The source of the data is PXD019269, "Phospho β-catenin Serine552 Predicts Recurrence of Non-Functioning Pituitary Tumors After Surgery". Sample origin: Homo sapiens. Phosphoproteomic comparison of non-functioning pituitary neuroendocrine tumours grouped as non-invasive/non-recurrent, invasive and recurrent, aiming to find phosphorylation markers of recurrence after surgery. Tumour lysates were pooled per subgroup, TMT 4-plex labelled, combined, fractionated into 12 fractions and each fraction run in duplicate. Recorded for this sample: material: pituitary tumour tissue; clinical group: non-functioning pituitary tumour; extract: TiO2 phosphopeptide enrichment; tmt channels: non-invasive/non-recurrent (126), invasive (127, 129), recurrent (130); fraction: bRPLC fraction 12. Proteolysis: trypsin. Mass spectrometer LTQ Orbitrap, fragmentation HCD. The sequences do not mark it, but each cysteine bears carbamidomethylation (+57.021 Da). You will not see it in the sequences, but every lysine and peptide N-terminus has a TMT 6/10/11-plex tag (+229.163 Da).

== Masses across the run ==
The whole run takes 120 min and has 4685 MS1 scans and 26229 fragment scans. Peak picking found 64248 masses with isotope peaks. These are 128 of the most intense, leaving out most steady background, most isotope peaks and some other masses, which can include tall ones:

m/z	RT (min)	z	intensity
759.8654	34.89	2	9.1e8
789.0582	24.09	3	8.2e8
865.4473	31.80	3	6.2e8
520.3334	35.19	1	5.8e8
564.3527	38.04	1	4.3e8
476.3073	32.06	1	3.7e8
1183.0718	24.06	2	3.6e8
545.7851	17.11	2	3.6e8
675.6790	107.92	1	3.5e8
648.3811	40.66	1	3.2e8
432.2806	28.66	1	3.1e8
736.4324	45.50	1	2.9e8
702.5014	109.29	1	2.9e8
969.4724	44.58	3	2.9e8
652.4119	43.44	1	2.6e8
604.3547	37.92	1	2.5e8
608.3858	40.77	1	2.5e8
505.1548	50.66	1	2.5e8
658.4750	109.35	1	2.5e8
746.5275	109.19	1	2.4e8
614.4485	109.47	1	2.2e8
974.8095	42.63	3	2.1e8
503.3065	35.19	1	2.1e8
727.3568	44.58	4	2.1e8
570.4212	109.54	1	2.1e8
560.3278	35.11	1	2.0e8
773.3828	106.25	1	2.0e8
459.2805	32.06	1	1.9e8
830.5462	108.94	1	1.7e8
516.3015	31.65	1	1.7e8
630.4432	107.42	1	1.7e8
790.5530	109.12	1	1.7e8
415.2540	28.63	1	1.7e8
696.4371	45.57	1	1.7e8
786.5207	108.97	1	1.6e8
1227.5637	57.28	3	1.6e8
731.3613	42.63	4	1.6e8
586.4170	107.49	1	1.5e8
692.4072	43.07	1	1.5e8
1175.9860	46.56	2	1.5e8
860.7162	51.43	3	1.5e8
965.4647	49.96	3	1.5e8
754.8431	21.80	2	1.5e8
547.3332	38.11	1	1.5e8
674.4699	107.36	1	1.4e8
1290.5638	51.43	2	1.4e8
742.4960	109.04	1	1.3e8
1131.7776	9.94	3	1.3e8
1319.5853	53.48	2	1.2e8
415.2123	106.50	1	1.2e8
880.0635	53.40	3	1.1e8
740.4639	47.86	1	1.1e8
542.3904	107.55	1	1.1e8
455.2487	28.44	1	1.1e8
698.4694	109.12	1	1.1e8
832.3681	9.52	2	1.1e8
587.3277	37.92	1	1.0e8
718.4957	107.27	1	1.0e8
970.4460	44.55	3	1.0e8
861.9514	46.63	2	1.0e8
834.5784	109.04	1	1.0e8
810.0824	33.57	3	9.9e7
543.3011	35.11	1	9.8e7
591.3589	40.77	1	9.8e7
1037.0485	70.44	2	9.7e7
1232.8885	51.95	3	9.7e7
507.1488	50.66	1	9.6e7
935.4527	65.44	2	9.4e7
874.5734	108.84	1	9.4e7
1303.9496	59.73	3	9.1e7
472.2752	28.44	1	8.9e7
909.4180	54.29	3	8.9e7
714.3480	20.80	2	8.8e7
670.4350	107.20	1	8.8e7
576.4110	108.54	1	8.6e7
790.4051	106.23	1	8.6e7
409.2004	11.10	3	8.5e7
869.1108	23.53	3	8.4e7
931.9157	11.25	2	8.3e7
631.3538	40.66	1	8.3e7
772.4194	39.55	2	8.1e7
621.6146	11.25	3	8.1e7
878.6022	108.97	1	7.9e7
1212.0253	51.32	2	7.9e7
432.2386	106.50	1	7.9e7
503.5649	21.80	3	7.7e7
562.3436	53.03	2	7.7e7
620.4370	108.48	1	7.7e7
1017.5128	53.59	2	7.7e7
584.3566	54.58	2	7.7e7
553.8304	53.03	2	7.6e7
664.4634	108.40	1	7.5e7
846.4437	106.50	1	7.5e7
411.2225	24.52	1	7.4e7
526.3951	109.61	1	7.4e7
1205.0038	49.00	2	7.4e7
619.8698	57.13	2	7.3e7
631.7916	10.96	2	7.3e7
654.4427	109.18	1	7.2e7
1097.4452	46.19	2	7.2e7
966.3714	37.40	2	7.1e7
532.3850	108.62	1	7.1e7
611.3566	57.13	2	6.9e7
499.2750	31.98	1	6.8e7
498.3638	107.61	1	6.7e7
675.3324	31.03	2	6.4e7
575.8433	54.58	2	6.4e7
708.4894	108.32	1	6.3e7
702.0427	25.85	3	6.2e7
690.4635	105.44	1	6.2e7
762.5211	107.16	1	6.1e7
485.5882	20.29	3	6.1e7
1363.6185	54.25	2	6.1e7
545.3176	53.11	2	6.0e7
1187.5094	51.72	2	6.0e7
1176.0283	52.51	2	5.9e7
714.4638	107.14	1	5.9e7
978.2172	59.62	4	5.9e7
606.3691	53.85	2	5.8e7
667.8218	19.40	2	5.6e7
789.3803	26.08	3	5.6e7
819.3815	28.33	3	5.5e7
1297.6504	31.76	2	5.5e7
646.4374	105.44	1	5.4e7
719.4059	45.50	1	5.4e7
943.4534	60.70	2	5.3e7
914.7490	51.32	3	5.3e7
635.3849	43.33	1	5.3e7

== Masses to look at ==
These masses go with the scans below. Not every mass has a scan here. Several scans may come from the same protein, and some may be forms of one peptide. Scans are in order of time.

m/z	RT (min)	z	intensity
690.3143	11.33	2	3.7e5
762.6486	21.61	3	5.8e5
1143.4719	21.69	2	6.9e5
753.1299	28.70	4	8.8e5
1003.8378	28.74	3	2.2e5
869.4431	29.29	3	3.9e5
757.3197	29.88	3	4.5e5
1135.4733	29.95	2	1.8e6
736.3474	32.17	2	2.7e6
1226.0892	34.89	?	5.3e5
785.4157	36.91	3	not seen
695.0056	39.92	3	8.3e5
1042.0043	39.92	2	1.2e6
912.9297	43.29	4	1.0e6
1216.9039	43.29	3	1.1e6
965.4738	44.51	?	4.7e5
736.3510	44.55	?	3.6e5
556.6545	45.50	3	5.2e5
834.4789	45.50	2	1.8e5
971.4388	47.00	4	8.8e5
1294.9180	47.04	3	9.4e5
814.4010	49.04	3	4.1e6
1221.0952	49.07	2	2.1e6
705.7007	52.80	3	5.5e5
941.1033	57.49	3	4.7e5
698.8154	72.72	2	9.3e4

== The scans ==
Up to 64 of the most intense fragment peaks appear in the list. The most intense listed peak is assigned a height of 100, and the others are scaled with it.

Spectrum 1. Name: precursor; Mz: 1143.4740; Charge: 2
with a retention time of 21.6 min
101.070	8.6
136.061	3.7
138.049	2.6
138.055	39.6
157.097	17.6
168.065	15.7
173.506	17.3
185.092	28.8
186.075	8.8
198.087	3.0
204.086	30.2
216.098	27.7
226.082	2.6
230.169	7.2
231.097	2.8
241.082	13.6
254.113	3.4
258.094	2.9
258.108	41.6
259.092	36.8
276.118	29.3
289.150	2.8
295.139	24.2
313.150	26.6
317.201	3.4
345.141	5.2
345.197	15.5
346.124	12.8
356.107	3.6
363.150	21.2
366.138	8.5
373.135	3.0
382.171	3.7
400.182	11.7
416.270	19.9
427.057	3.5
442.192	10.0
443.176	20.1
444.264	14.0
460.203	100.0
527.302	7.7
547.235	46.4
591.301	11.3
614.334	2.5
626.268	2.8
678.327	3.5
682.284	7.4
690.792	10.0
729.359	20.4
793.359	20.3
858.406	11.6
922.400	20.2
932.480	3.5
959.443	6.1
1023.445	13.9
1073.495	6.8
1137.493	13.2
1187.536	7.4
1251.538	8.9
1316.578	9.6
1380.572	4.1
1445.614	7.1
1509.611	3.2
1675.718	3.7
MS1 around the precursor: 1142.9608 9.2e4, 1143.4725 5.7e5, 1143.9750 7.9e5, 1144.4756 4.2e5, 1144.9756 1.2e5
Peak labels: 101.070 immonium Q | 157.097 internal SP-28 | 185.092 internal SP | 198.087 internal TN-18 | 216.098 internal TN | 230.169 whole tag | 231.097 internal ET | 258.108 y2-18 | 259.092 y2-17 | 276.118 y2 | 295.139 internal PSQ-18 | 313.150 internal PSQ | 317.201 a1 | 345.141 y3-18 | 345.197 b1 | 346.124 y3-17 | 363.150 y3 | 373.135 internal NEE | 400.182 internal SPSQ | 416.270 a2 | 442.192 y4-18 | 443.176 y4-17 | 444.264 b2 | 460.203 y4 | 527.302 b3-64 | 547.235 y5 | 591.301 b3 | 614.334 b4-64 | 678.327 b4 | 729.359 b5-64 | 793.359 b5 | 858.406 b6-64 | 922.400 b6 | 959.443 b7-64 | 1023.445 b7 | 1073.495 b8-64 | 1137.493 b8 | 1187.536 b9-64 | 1251.538 b9 | 1316.578 b10-64 | 1380.572 b10 | 1445.614 b11-64 | 1509.611 b11 | 1675.718 b13-64
Assignment: DVM[Oxidation]SDETNNEETESPSQE
Estimated confidence: very high, 99%
Runners-up: none found
From: Microtubule-associated protein 1B (MAP1B, P46821)

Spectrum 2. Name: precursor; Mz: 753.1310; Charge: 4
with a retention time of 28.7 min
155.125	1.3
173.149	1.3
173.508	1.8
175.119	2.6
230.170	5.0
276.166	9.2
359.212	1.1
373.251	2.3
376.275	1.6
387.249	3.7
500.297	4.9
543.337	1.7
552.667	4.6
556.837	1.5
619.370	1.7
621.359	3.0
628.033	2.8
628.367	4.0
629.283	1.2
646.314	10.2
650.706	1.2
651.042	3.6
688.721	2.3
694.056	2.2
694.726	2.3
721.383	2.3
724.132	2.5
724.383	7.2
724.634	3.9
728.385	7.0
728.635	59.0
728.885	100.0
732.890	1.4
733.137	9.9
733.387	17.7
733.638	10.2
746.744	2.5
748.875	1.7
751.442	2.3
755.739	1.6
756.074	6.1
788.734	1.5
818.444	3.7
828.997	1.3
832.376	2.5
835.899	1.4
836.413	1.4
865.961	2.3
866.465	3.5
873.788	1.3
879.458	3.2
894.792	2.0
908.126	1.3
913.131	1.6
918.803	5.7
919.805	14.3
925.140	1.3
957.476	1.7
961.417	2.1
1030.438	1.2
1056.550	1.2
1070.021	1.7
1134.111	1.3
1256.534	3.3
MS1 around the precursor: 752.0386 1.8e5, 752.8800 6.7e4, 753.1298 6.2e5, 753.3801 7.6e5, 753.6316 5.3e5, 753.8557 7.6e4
Peak labels: 175.119 y1 | 230.170 whole tag | 276.166 y2 | 359.212 b1 | 387.249 b3(2+) | 500.297 b5(2+) | 552.667 b9(3+) | 556.837 b6(2+) | 621.359 b7(2+) | 628.033 b11(3+) | 628.367 b11(3+) isotope | 629.283 y6-17 | 646.314 y6 | 728.635 p-98(4+) | 728.885 p-98(4+) isotope | 748.875 p-17(4+) | 788.734 b15(3+) | 832.376 y8 | 961.417 y9 | 1030.438 y10-98 | 1070.021 y18-98(2+) | 1256.534 y12-98
Assignment: EGKPEIEGKPES[Phospho]EGEPGSETR
Estimated confidence: very high, 99%
Runners-up: none found
From: Transcription elongation factor A protein-like 4 (TCEAL4, Q96EI5)

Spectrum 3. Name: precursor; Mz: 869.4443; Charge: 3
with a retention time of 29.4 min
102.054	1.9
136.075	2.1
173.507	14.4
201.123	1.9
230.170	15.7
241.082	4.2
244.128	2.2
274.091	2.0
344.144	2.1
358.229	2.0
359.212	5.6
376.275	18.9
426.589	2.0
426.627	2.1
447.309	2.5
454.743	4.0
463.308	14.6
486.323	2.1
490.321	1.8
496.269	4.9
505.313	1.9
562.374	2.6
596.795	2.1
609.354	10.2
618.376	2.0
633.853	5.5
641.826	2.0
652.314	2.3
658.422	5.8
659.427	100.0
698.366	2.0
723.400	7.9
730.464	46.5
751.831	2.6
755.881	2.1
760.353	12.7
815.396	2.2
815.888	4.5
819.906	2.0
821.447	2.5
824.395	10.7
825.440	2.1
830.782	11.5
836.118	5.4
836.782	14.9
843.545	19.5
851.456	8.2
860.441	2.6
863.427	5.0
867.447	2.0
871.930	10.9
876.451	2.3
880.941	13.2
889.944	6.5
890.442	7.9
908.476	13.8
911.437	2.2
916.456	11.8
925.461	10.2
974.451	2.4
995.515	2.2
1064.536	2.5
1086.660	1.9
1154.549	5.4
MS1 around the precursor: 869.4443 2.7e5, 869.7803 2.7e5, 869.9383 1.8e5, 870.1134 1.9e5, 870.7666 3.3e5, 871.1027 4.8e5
Peak labels: 136.075 immonium Y | 230.170 whole tag | 376.275 y1 | 454.743 b7(2+) | 463.308 y2 | 562.374 y3 | 659.427 y4 | 821.447 b6 | 863.427 p-17(3+) | 890.442 b12(2+) | 908.476 b7
Assignment: SSSSRSSSPY[Phospho]SKS[Phospho]PVSK via the M+1 peak
Estimated confidence: very low, 15%
Runners-up: SSSSRSSS[Phospho]PYSKS[Phospho]PVSK via the M+1 peak - very low, 10%; SSSSRSSSPYS[Phospho]KS[Phospho]PVSK via the M+1 peak - very low, 5%; something unlisted - moderate, 70%
Too few site-determining ions to place the modification firmly.
From: Bcl-2-associated transcription factor 1 (BCLAF1, Q9NYF8), if the peptide is right

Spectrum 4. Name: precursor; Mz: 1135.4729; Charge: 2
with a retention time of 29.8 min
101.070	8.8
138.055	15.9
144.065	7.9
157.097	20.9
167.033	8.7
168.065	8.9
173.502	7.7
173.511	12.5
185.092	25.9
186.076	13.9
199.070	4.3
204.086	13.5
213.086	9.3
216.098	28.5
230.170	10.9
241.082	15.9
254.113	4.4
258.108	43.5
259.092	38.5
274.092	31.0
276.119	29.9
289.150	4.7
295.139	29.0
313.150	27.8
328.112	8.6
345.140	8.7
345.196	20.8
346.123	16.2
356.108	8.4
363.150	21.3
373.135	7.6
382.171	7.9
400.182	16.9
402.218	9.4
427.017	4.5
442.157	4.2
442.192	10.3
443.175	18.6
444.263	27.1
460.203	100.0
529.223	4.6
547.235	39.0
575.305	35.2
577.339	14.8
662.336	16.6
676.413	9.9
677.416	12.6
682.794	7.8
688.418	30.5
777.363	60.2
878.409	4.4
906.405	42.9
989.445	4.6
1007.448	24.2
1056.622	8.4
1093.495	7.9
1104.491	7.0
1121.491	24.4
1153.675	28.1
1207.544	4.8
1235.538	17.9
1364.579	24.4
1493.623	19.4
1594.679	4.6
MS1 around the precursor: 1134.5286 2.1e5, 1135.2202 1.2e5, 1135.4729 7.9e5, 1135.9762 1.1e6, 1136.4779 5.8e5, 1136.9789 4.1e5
Relative to scan 1, the neutral mass is about 16.00 Da lighter. The peaks in common include that scan's b1, b2, y2, y3, y4 and y5. Moved by the same mass: scan 1's b3 to 575.305, b4 to 662.336, b5 to 777.363, b6 to 906.405, b7 to 1007.448.
Peak labels: 101.070 immonium Q | 157.097 internal SP-28 | 185.092 internal SP | 216.098 internal TN | 230.170 whole tag | 258.108 y2-18 | 259.092 y2-17 | 276.119 y2 | 295.139 internal PSQ-18 | 313.150 internal PSQ | 345.140 y3-18 | 345.196 b1 | 346.123 y3-17 | 363.150 y3 | 373.135 internal NEE | 400.182 internal SPSQ | 442.192 y4-18 | 443.175 y4-17 | 444.263 b2 | 460.203 y4 | 529.223 y5-18 | 547.235 y5 | 575.305 b3 | 662.336 b4 | 777.363 b5 | 878.409 a6 | 906.405 b6 | 989.445 b7-18 | 1007.448 b7 | 1093.495 a8 | 1121.491 b8 | 1207.544 a9 | 1235.538 b9 | 1364.579 b10 | 1493.623 b11 | 1594.679 b12
Assignment: DVMSDETNNEETESPSQE
Estimated confidence: very high, 99%
Runners-up: none found
From: Microtubule-associated protein 1B (MAP1B, P46821)

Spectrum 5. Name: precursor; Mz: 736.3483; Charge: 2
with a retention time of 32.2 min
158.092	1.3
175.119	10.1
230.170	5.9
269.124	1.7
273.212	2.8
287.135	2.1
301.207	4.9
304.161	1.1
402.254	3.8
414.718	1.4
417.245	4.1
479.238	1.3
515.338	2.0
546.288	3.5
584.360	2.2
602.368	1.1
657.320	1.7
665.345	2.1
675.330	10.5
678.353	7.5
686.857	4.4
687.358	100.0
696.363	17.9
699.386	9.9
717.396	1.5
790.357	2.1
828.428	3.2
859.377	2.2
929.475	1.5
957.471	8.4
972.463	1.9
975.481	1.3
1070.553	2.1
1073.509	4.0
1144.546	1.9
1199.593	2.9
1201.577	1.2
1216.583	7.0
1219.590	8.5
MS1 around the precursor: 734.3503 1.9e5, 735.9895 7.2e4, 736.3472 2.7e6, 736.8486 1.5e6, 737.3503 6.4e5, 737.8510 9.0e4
Peak labels: 158.092 y1-17 | 175.119 y1 | 230.170 whole tag | 273.212 a1 | 287.135 y2-17 | 301.207 b1 | 304.161 y2 | 402.254 b2 | 417.245 y3 | 515.338 b3 | 546.288 y4 | 584.360 b4-98 | 657.320 y5-18 | 675.330 y5 | 687.358 p-98(2+) | 699.386 b5-98 | 790.357 y6 | 828.428 b6-98 | 859.377 y7-98 | 957.471 b7-98 | 972.463 y8-98 | 1070.553 b8-98 | 1073.509 y9-98 | 1199.593 b9-98
Assignment: ATIS[Phospho]DEEIER
Estimated confidence: very high, 99%
Runners-up: none found
From: Charged multivesicular body protein 2b (CHMP2B, Q9UQN3)

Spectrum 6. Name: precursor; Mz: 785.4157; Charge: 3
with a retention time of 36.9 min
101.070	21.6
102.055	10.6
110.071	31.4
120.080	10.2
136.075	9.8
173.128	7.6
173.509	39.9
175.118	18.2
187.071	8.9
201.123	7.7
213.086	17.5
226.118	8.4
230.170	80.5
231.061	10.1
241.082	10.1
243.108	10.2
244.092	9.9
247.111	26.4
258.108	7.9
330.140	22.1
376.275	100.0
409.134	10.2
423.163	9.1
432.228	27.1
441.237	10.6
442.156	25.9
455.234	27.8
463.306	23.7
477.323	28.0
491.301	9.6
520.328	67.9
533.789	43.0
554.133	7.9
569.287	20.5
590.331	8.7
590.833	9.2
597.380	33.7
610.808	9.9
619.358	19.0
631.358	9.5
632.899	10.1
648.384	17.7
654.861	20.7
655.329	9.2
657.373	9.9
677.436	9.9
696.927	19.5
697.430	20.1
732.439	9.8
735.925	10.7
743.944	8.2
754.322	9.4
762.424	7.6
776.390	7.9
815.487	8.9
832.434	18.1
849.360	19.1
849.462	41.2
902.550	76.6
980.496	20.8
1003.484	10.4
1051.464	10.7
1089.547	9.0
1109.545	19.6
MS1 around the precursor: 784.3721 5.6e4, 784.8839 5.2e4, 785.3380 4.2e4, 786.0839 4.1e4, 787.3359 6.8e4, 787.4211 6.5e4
Peak labels: 101.070 immonium Q | 110.071 immonium H | 230.170 whole tag | 376.275 y1 | 455.234 b6(2+) | 491.301 y2 | 569.287 b8(2+) | 610.808 b9-18(2+) | 619.358 y3 | 655.329 b10(2+) | 657.373 b4 | 732.439 y4 | 776.390 b12(2+)
Assignment: ADLQN[Deamidated]HLDTAQNALQDK
Estimated confidence: high, 95%
Runners-up: none found
From: Early endosome antigen 1 (EEA1, Q15075)

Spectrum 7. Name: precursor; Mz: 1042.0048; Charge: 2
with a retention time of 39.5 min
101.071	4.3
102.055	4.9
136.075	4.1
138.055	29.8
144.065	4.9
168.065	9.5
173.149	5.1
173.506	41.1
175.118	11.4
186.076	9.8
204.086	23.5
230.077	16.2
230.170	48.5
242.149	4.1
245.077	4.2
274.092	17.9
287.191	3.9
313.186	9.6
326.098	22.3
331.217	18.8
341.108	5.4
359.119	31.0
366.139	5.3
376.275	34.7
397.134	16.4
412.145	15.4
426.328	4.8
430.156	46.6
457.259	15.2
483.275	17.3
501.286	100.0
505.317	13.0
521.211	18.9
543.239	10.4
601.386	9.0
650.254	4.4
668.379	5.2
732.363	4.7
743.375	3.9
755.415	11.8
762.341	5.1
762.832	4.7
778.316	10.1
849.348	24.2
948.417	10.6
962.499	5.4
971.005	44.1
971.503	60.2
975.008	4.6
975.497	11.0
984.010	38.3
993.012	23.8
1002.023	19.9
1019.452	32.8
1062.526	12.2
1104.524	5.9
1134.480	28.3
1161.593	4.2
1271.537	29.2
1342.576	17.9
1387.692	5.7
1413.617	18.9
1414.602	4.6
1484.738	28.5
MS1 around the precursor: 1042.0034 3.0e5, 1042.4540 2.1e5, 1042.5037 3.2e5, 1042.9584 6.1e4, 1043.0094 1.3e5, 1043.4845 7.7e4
Peak labels: 102.055 immonium E | 136.075 immonium Y | 230.170 whole tag | 331.217 b1 | 376.275 y1 | 501.286 b3-98 | 505.317 y2 | 668.379 y3 | 755.415 y4 | 975.497 y6 | 993.012 p-98(2+) | 1062.526 y7 | 1161.593 y8 | 1387.692 y10 | 1484.738 y11
Assignment: TTS[Phospho]PPEVSGYSYEK
Estimated confidence: high, 95%
Runners-up: TT[Phospho]SPPEVSGYSYEK - very low, 5%
Too few site-determining ions to place the modification firmly.
From: Microtubule-associated protein 1B (MAP1B, P46821)

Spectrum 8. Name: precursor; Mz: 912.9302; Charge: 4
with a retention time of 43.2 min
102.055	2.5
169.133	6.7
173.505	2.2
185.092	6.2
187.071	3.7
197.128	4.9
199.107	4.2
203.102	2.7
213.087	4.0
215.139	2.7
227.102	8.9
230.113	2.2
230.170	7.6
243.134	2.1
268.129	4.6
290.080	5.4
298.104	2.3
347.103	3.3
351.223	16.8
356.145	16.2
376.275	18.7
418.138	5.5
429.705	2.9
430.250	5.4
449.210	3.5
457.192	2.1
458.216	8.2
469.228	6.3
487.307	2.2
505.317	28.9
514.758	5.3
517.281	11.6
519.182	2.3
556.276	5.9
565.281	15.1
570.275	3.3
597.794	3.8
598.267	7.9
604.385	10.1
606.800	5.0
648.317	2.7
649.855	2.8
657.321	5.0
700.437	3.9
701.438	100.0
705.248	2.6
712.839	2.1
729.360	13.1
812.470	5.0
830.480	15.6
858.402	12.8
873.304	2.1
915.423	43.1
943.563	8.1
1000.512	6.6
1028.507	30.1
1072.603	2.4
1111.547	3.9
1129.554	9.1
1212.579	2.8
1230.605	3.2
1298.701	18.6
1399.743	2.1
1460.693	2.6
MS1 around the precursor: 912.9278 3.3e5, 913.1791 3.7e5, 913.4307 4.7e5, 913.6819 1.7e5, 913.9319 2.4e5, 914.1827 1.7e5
Peak labels: 102.055 immonium E | 169.133 internal PV-28 | 185.092 internal SP | 187.071 internal EG | 197.128 internal PV | 199.107 internal TP | 203.102 internal TT | 213.087 internal PD | 215.139 internal IT | 227.102 internal PE | 230.113 internal QT | 230.170 whole tag | 243.134 internal EL | 290.080 internal EC | 347.103 internal GEC | 351.223 y4(2+) | 356.145 internal PEE | 376.275 y1 | 418.138 internal CEQ | 430.250 b2 | 457.192 internal TPEE | 469.228 internal PEEL | 487.307 y2-18 | 505.317 y2 | 517.281 b3 | 519.182 internal CEQT | 598.267 internal PEELE | 604.385 y3 | 649.855 y9(2+) | 701.438 y4 | 729.360 b5 | 812.470 y5-18 | 830.480 y5 | 858.402 b6 | 915.423 b7 | 943.563 y6 | 1000.512 a8 | 1028.507 b8 | 1072.603 y7 | 1111.547 b9-18 | 1129.554 b9 | 1230.605 b10 | 1298.701 y9 | 1399.743 y10 | 1460.693 b12
Assignment: AESPDEGITTTEGEGECEQTPEELEPVEK
Estimated confidence: very high, 99%
Runners-up: none found
From: Microtubule-associated protein 1B (MAP1B, P46821)

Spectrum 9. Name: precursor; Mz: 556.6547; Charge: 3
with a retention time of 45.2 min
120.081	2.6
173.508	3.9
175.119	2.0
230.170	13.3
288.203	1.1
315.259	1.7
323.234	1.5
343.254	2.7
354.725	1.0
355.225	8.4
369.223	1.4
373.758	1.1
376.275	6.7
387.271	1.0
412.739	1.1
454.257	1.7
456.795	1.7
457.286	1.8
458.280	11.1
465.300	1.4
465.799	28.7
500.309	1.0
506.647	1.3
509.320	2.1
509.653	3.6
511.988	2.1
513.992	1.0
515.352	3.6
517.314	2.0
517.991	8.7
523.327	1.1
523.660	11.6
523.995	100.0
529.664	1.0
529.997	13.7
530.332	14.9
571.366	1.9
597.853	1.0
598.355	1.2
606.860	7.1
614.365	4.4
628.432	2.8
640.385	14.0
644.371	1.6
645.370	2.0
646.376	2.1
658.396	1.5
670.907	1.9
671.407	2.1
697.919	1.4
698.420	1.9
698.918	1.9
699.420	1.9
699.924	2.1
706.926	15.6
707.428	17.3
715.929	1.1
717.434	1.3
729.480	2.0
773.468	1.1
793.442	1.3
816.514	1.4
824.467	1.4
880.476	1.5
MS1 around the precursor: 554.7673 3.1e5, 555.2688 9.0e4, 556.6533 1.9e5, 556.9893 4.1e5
Peak labels: 230.170 whole tag | 315.259 a1 | 323.234 y3(2+) | 343.254 b1 | 373.758 y4(2+) | 376.275 y1 | 456.795 y6-18(2+) | 457.286 y6-17(2+) | 458.280 b2 | 465.799 y6(2+) | 500.309 y7-98(2+) | 515.352 y2-17 | 523.995 p-98(3+) | 571.366 b3 | 597.853 b9-98(2+) | 598.355 b9-98(2+) isotope | 614.365 y9-98(2+) | 628.432 y3-17 | 640.385 b4-98 | 729.480 y4-17 | 816.514 y5-17 | 824.467 b6-98
Assignment: IDIS[Phospho]PSTLRK
Estimated confidence: high, 90%
Runners-up: IDISPS[Phospho]TLRK - very low, 5%
Too few site-determining ions to place the modification firmly.
From: Bcl-2-associated transcription factor 1 (BCLAF1, Q9NYF8)

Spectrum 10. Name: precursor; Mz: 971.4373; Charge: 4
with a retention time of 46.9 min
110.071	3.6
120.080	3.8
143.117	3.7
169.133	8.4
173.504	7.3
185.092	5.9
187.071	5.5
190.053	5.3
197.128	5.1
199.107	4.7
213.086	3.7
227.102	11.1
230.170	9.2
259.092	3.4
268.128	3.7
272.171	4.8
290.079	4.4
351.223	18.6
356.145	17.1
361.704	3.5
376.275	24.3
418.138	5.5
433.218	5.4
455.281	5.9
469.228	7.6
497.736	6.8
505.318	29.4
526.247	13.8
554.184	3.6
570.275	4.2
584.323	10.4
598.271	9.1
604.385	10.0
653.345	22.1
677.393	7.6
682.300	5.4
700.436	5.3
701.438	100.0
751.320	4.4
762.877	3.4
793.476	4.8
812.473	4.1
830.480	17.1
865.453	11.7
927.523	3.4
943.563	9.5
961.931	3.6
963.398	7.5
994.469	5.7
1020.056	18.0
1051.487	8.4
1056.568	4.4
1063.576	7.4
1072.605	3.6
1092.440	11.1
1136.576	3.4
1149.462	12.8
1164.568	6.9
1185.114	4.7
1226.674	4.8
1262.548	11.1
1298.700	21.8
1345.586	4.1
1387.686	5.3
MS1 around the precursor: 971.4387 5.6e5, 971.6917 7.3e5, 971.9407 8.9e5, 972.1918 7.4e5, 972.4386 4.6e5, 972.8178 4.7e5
Relative to scan 8, this peptide measures about 234.03 Da heavier. Shared peaks include scan 8's y2, y3, y4, y4(2+), y5, y6, y7 and y9. Moved by the same mass: scan 8's b3 to 751.320 (b5 here), b5 to 963.398 (b7 here), b6 to 1092.440 (b8 here), b7 to 1149.462 (b9 here), b8 to 1262.548 (b10 here).
Peak labels: 169.133 internal PV-28 | 185.092 internal PD-28 | 187.071 internal EG | 197.128 internal PV | 199.107 internal TP | 213.086 internal PD | 227.102 internal PE | 230.170 whole tag | 259.092 internal EE | 290.079 internal EC | 351.223 y4(2+) | 356.145 internal PEE | 376.275 y1 | 418.138 internal CEQ | 455.281 b3 | 469.228 internal PEEL | 505.318 y2 | 584.323 b4 | 598.271 internal PEELE | 604.385 y3 | 653.345 b5-98 | 701.438 y4 | 751.320 b5 | 812.473 y5-18 | 830.480 y5 | 943.563 y6 | 963.398 b7 | 994.469 b8-98 | 1051.487 b9-98 | 1072.605 y7 | 1092.440 b8 | 1149.462 b9 | 1164.568 b10-98 | 1262.548 b10 | 1298.700 y9 | 1345.586 b11-18
Assignment: GPAES[Phospho]PDEGITTTEGEGECEQTPEELEPVEK
Estimated confidence: very high, 99%
Runners-up: none found
From: Microtubule-associated protein 1B (MAP1B, P46821)

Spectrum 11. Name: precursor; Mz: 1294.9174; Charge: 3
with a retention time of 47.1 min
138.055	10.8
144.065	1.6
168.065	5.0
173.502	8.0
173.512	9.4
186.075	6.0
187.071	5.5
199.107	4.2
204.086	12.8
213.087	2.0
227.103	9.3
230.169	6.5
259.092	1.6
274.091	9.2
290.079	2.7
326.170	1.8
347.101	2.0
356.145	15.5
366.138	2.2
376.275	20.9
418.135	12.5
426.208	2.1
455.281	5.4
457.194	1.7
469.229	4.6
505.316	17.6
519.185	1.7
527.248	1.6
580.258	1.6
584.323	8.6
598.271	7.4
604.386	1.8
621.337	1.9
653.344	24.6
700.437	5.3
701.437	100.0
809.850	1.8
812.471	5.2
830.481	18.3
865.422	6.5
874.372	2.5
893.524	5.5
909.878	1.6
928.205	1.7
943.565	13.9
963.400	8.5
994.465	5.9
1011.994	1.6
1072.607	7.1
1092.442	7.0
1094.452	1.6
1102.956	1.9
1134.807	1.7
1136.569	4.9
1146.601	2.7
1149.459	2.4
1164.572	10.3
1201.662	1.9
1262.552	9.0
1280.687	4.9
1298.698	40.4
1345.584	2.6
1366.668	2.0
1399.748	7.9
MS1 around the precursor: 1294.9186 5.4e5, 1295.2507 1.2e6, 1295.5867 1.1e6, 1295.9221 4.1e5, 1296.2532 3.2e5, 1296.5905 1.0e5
The same neutral mass as scan 10, in a different charge state and at about the same time. The peaks in common include scan 10's y1, y2, y3, y4, y5, y6, y7 and y9.
Peak labels: 187.071 internal EG | 199.107 internal TP | 213.087 internal PD | 227.103 internal PE | 230.169 whole tag | 259.092 internal EE | 290.079 internal EC | 326.170 internal EPV | 347.101 internal GEC | 356.145 internal PEE | 376.275 y1 | 418.135 internal CEQ | 455.281 b3 | 457.194 internal TPEE | 469.229 internal PEEL | 505.316 y2 | 519.185 internal CEQT | 584.323 b4 | 598.271 internal PEELE | 604.386 y3 | 653.344 b5-98 | 701.437 y4 | 812.471 y5-18 | 830.481 y5 | 865.422 b7-98 | 943.565 y6 | 963.400 b7 | 994.465 b8-98 | 1072.607 y7 | 1092.442 b8 | 1149.459 b9 | 1164.572 b10-98 | 1262.552 b10 | 1280.687 y9-18 | 1298.698 y9 | 1345.584 b11-18 | 1366.668 b12-98 | 1399.748 y10
Assignment: GPAES[Phospho]PDEGITTTEGEGECEQTPEELEPVEK
Estimated confidence: very high, 99%
Runners-up: none found
From: Microtubule-associated protein 1B (MAP1B, P46821)

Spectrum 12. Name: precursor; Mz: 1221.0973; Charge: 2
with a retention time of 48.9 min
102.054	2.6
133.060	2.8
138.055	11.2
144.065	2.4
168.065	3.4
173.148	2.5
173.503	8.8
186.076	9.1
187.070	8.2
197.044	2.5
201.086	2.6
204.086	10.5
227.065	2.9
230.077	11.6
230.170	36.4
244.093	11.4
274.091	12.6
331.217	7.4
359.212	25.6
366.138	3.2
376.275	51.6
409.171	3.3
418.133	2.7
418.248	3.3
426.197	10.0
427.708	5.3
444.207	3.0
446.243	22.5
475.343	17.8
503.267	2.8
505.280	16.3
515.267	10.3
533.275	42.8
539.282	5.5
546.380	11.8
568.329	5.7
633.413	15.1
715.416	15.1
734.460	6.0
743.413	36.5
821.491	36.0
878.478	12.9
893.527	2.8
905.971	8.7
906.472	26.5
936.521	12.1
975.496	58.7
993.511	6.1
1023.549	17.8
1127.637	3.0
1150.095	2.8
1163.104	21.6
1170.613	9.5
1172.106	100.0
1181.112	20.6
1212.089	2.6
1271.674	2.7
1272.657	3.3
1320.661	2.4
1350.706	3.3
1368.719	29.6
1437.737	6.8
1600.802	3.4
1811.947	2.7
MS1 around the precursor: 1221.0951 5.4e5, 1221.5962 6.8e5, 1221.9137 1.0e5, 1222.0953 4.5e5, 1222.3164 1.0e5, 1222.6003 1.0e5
Peak labels: 102.054 immonium E | 230.170 whole tag | 331.217 a1 | 359.212 b1 | 376.275 y1 | 418.248 a2 | 446.243 b2 | 475.343 y2 | 505.280 a3 | 515.267 b3-18 | 533.275 b3 | 546.380 y3 | 633.413 y4 | 715.416 a5 | 734.460 y5 | 743.413 b5 | 821.491 y6 | 878.478 a6 | 905.971 y15-98(2+) | 906.472 b6 | 936.521 y7 | 975.496 b7-98 | 1023.549 y8 | 1170.613 y9 | 1172.106 p-98(2+) | 1212.089 p-18(2+) | 1271.674 y10 | 1320.661 b10-98 | 1350.706 y11-18 | 1368.719 y11 | 1437.737 y12-98 | 1600.802 y13-98
Assignment: ESSPLYS[Phospho]PTFSDSTSAVK
Estimated confidence: very high, 99%
Runners-up: none found
From: Microtubule-associated protein 1B (MAP1B, P46821)

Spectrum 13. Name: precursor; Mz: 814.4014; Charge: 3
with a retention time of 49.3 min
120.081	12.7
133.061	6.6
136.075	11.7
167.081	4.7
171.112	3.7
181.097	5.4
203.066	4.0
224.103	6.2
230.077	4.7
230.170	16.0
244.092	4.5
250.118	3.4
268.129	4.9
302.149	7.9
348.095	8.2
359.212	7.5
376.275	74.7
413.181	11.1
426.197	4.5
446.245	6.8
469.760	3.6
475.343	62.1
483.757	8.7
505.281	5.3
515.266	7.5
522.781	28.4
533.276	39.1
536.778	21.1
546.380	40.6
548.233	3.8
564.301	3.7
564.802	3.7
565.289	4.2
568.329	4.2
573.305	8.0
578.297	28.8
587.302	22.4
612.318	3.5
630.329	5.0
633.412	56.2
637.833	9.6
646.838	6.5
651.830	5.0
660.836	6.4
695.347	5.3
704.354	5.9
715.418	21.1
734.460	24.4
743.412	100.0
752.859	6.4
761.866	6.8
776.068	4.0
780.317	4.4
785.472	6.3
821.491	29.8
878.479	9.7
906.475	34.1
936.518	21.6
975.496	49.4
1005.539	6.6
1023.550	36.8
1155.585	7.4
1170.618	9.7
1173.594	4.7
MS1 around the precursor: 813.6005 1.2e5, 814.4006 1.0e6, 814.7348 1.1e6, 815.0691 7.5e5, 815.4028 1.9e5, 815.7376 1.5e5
The same neutral mass as scan 12, in a different charge state and at about the same time. Shared peaks include scan 12's y2, y3, y4, y5, y6, y7, y8 and y9.
Peak labels: 120.081 immonium F | 136.075 immonium Y | 171.112 internal AV | 203.066 internal SD | 230.170 whole tag | 359.212 b1 | 376.275 y1 | 446.245 b2 | 475.343 y2 | 505.281 a3 | 515.266 b3-18 | 533.276 b3 | 546.380 y3 | 548.233 internal PTFSD | 612.318 b4-18 | 630.329 b4 | 633.412 y4 | 715.418 a5 | 734.460 y5 | 743.412 b5 | 821.491 y6 | 878.479 a6 | 906.475 b6 | 936.518 y7 | 975.496 b7-98 | 1005.539 y8-18 | 1023.550 y8 | 1170.618 y9 | 1173.594 b9-98
Assignment: ESSPLYS[Phospho]PTFSDSTSAVK
Estimated confidence: very high, 99%
Runners-up: none found
From: Microtubule-associated protein 1B (MAP1B, P46821)

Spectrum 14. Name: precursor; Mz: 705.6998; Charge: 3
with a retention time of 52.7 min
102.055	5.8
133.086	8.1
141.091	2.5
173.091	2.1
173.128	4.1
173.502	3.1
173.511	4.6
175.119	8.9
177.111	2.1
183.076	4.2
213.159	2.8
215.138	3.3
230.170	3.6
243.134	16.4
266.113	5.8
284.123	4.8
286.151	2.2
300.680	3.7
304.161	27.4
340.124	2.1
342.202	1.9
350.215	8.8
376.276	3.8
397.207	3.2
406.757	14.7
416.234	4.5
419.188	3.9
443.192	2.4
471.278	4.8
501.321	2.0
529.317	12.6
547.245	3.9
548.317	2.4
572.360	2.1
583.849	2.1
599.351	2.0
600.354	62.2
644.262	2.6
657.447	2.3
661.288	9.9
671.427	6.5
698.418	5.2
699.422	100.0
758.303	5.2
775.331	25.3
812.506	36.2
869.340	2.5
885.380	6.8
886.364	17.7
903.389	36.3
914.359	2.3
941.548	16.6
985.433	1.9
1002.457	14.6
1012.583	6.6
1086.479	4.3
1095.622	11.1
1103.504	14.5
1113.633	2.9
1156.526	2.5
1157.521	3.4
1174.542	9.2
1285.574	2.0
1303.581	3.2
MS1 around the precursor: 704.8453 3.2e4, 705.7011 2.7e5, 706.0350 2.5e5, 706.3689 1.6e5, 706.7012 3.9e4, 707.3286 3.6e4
Peak labels: 102.055 immonium E | 173.091 internal AT | 175.119 y1 | 213.159 internal VL | 215.138 internal EI-28 | 230.170 whole tag | 243.134 internal EI | 286.151 y2-18 | 304.161 y2 | 342.202 internal VLE | 416.234 b2 | 419.188 y3 | 443.192 y7-18(2+) | 501.321 a3 | 529.317 b3 | 547.245 y4 | 572.360 a4 | 600.354 b4 | 644.262 y5-17 | 661.288 y5 | 671.427 a5 | 699.422 b5 | 758.303 y6-17 | 775.331 y6 | 812.506 b6 | 885.380 y7-18 | 886.364 y7-17 | 903.389 y7 | 941.548 b7 | 985.433 y8-17 | 1002.457 y8 | 1012.583 b8 | 1086.479 y9-17 | 1095.622 b9-18 | 1103.504 y9 | 1113.633 b9 | 1156.526 y10-18 | 1157.521 y10-17 | 1174.542 y10 | 1285.574 y11-18 | 1303.581 y11
Assignment: GEIAVLEATVQNNQDER
Estimated confidence: very high, 99%
Runners-up: none found
From: Early endosome antigen 1 (EEA1, Q15075)

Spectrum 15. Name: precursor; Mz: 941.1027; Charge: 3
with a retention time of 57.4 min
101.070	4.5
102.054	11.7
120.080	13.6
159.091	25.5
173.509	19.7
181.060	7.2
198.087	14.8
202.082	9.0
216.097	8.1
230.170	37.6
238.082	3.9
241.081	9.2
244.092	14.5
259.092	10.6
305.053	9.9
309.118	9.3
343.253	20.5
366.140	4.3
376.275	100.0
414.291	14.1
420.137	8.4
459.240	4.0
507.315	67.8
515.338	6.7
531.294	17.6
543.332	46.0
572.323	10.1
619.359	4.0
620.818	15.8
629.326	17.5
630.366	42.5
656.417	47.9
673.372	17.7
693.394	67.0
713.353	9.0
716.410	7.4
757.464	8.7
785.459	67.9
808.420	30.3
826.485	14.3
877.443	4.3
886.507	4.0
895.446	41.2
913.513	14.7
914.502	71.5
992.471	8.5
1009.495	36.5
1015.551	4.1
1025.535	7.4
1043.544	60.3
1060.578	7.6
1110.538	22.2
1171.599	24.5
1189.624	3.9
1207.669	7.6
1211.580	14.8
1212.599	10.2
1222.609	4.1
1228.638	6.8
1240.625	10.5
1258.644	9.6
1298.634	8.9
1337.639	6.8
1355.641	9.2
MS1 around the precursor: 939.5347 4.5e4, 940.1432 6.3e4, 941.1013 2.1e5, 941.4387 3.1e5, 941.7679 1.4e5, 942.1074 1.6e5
Peak labels: 101.070 immonium Q | 102.054 immonium E | 159.091 immonium W | 198.087 internal TN-18 | 202.082 internal NS | 216.097 internal TN | 230.170 whole tag | 241.081 internal EE-18 | 259.092 internal EE | 343.253 b1 | 376.275 y1 | 414.291 b2 | 507.315 y2 | 515.338 a3 | 543.332 b3 | 656.417 b4 | 693.394 y3 | 757.464 a5 | 785.459 b5 | 808.420 y4 | 877.443 y5-18 | 886.507 a6 | 895.446 y5 | 914.502 b6 | 992.471 y6-17 | 1009.495 y6 | 1015.551 a7 | 1025.535 b7-18 | 1043.544 b7 | 1110.538 y7 | 1171.599 b8 | 1211.580 y8 | 1240.625 b9-98 | 1337.639 y10-18 | 1355.641 y10
Assignment: IAELEEEQS[Phospho]QGSTTNSDWMK
Estimated confidence: very high, 98%
Runners-up: none found
From: Microtubule-associated protein 1B (MAP1B, P46821)

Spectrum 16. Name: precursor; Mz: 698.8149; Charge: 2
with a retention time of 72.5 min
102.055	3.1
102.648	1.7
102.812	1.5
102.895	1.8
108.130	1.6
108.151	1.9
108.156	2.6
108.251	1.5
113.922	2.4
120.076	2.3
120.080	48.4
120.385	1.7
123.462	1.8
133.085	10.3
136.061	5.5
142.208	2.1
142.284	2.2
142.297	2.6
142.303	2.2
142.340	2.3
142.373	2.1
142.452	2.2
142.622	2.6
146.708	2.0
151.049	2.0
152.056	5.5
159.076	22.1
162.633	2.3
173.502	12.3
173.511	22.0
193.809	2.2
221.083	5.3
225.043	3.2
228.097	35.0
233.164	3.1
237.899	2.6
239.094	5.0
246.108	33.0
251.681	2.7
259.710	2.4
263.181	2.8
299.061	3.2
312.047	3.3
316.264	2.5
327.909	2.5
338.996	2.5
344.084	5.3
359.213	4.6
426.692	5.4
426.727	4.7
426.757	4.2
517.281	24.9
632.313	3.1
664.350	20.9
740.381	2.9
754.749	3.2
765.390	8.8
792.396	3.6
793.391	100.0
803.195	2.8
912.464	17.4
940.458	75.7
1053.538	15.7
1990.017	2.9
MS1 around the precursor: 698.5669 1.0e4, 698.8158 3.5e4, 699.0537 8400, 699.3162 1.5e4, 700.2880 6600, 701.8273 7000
Peak labels: 102.055 immonium E | 120.080 immonium F | 159.076 y2-98 | 246.108 y3-98 | 344.084 y3 | 359.213 b1 | 517.281 b3 | 664.350 b4 | 765.390 a5 | 793.391 b5 | 912.464 a6 | 940.458 b6 | 1053.538 b7
Assignment: ESAFEFLSS[Phospho]A
Estimated confidence: moderate, 80%
Runners-up: ESAFEFLS[Phospho]SA - very low, 20%
Too few site-determining ions to place the modification firmly.
From: Malate dehydrogenase, cytoplasmic (MDH1, P40925)

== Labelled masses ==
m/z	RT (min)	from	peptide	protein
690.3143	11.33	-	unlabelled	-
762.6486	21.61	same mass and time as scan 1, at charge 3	DVM[Oxidation]SDETNNEETESPSQE	MAP1B
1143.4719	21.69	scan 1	DVM[Oxidation]SDETNNEETESPSQE	MAP1B
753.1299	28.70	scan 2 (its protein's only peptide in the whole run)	EGKPEIEGKPES[Phospho]EGEPGSETR	TCEAL4 (rests on one peptide)
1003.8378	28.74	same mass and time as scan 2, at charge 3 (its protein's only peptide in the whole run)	EGKPEIEGKPES[Phospho]EGEPGSETR	TCEAL4 (rests on one peptide)
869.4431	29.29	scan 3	SSSSRSSSPY[Phospho]SKS[Phospho]PVSK via the M+1 peak (only a guess)	BCLAF1, if the peptide is right
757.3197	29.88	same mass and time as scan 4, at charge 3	DVMSDETNNEETESPSQE	MAP1B
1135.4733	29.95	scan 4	DVMSDETNNEETESPSQE	MAP1B
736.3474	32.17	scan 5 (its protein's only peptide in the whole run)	ATIS[Phospho]DEEIER	CHMP2B (rests on one peptide)
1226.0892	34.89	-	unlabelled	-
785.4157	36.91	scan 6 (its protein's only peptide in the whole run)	ADLQN[Deamidated]HLDTAQNALQDK	EEA1 (rests on one peptide)
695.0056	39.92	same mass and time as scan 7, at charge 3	TTS[Phospho]PPEVSGYSYEK (site uncertain)	MAP1B
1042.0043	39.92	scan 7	TTS[Phospho]PPEVSGYSYEK (site uncertain)	MAP1B
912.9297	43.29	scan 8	AESPDEGITTTEGEGECEQTPEELEPVEK	MAP1B
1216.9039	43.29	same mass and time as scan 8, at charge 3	AESPDEGITTTEGEGECEQTPEELEPVEK	MAP1B
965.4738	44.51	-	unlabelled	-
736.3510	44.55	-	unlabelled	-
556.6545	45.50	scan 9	IDIS[Phospho]PSTLRK (site uncertain)	BCLAF1
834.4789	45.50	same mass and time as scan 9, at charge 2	IDIS[Phospho]PSTLRK (site uncertain)	BCLAF1
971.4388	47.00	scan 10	GPAES[Phospho]PDEGITTTEGEGECEQTPEELEPVEK	MAP1B
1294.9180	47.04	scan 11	GPAES[Phospho]PDEGITTTEGEGECEQTPEELEPVEK	MAP1B
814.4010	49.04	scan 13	ESSPLYS[Phospho]PTFSDSTSAVK	MAP1B
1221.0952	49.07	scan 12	ESSPLYS[Phospho]PTFSDSTSAVK	MAP1B
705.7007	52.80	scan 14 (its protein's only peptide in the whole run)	GEIAVLEATVQNNQDER	EEA1 (rests on one peptide)
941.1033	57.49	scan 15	IAELEEEQS[Phospho]QGSTTNSDWMK	MAP1B
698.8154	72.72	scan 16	ESAFEFLSS[Phospho]A (site uncertain)	MDH1

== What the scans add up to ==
- Scans 1, 4, 7, 8, 10, 11, 12, 13 and 15: 6 peptides of Microtubule-associated protein 1B (MAP1B, P46821). These scans cover residues 328-347, 887-917, 1141-1158, 1791-1808 and 1963-1976 of its 2468 residues.
- Scans 6 and 14: 2 peptides of Early endosome antigen 1 (EEA1, Q15075). These scans cover residues 663-679 and 1276-1292 of its 1411 residues.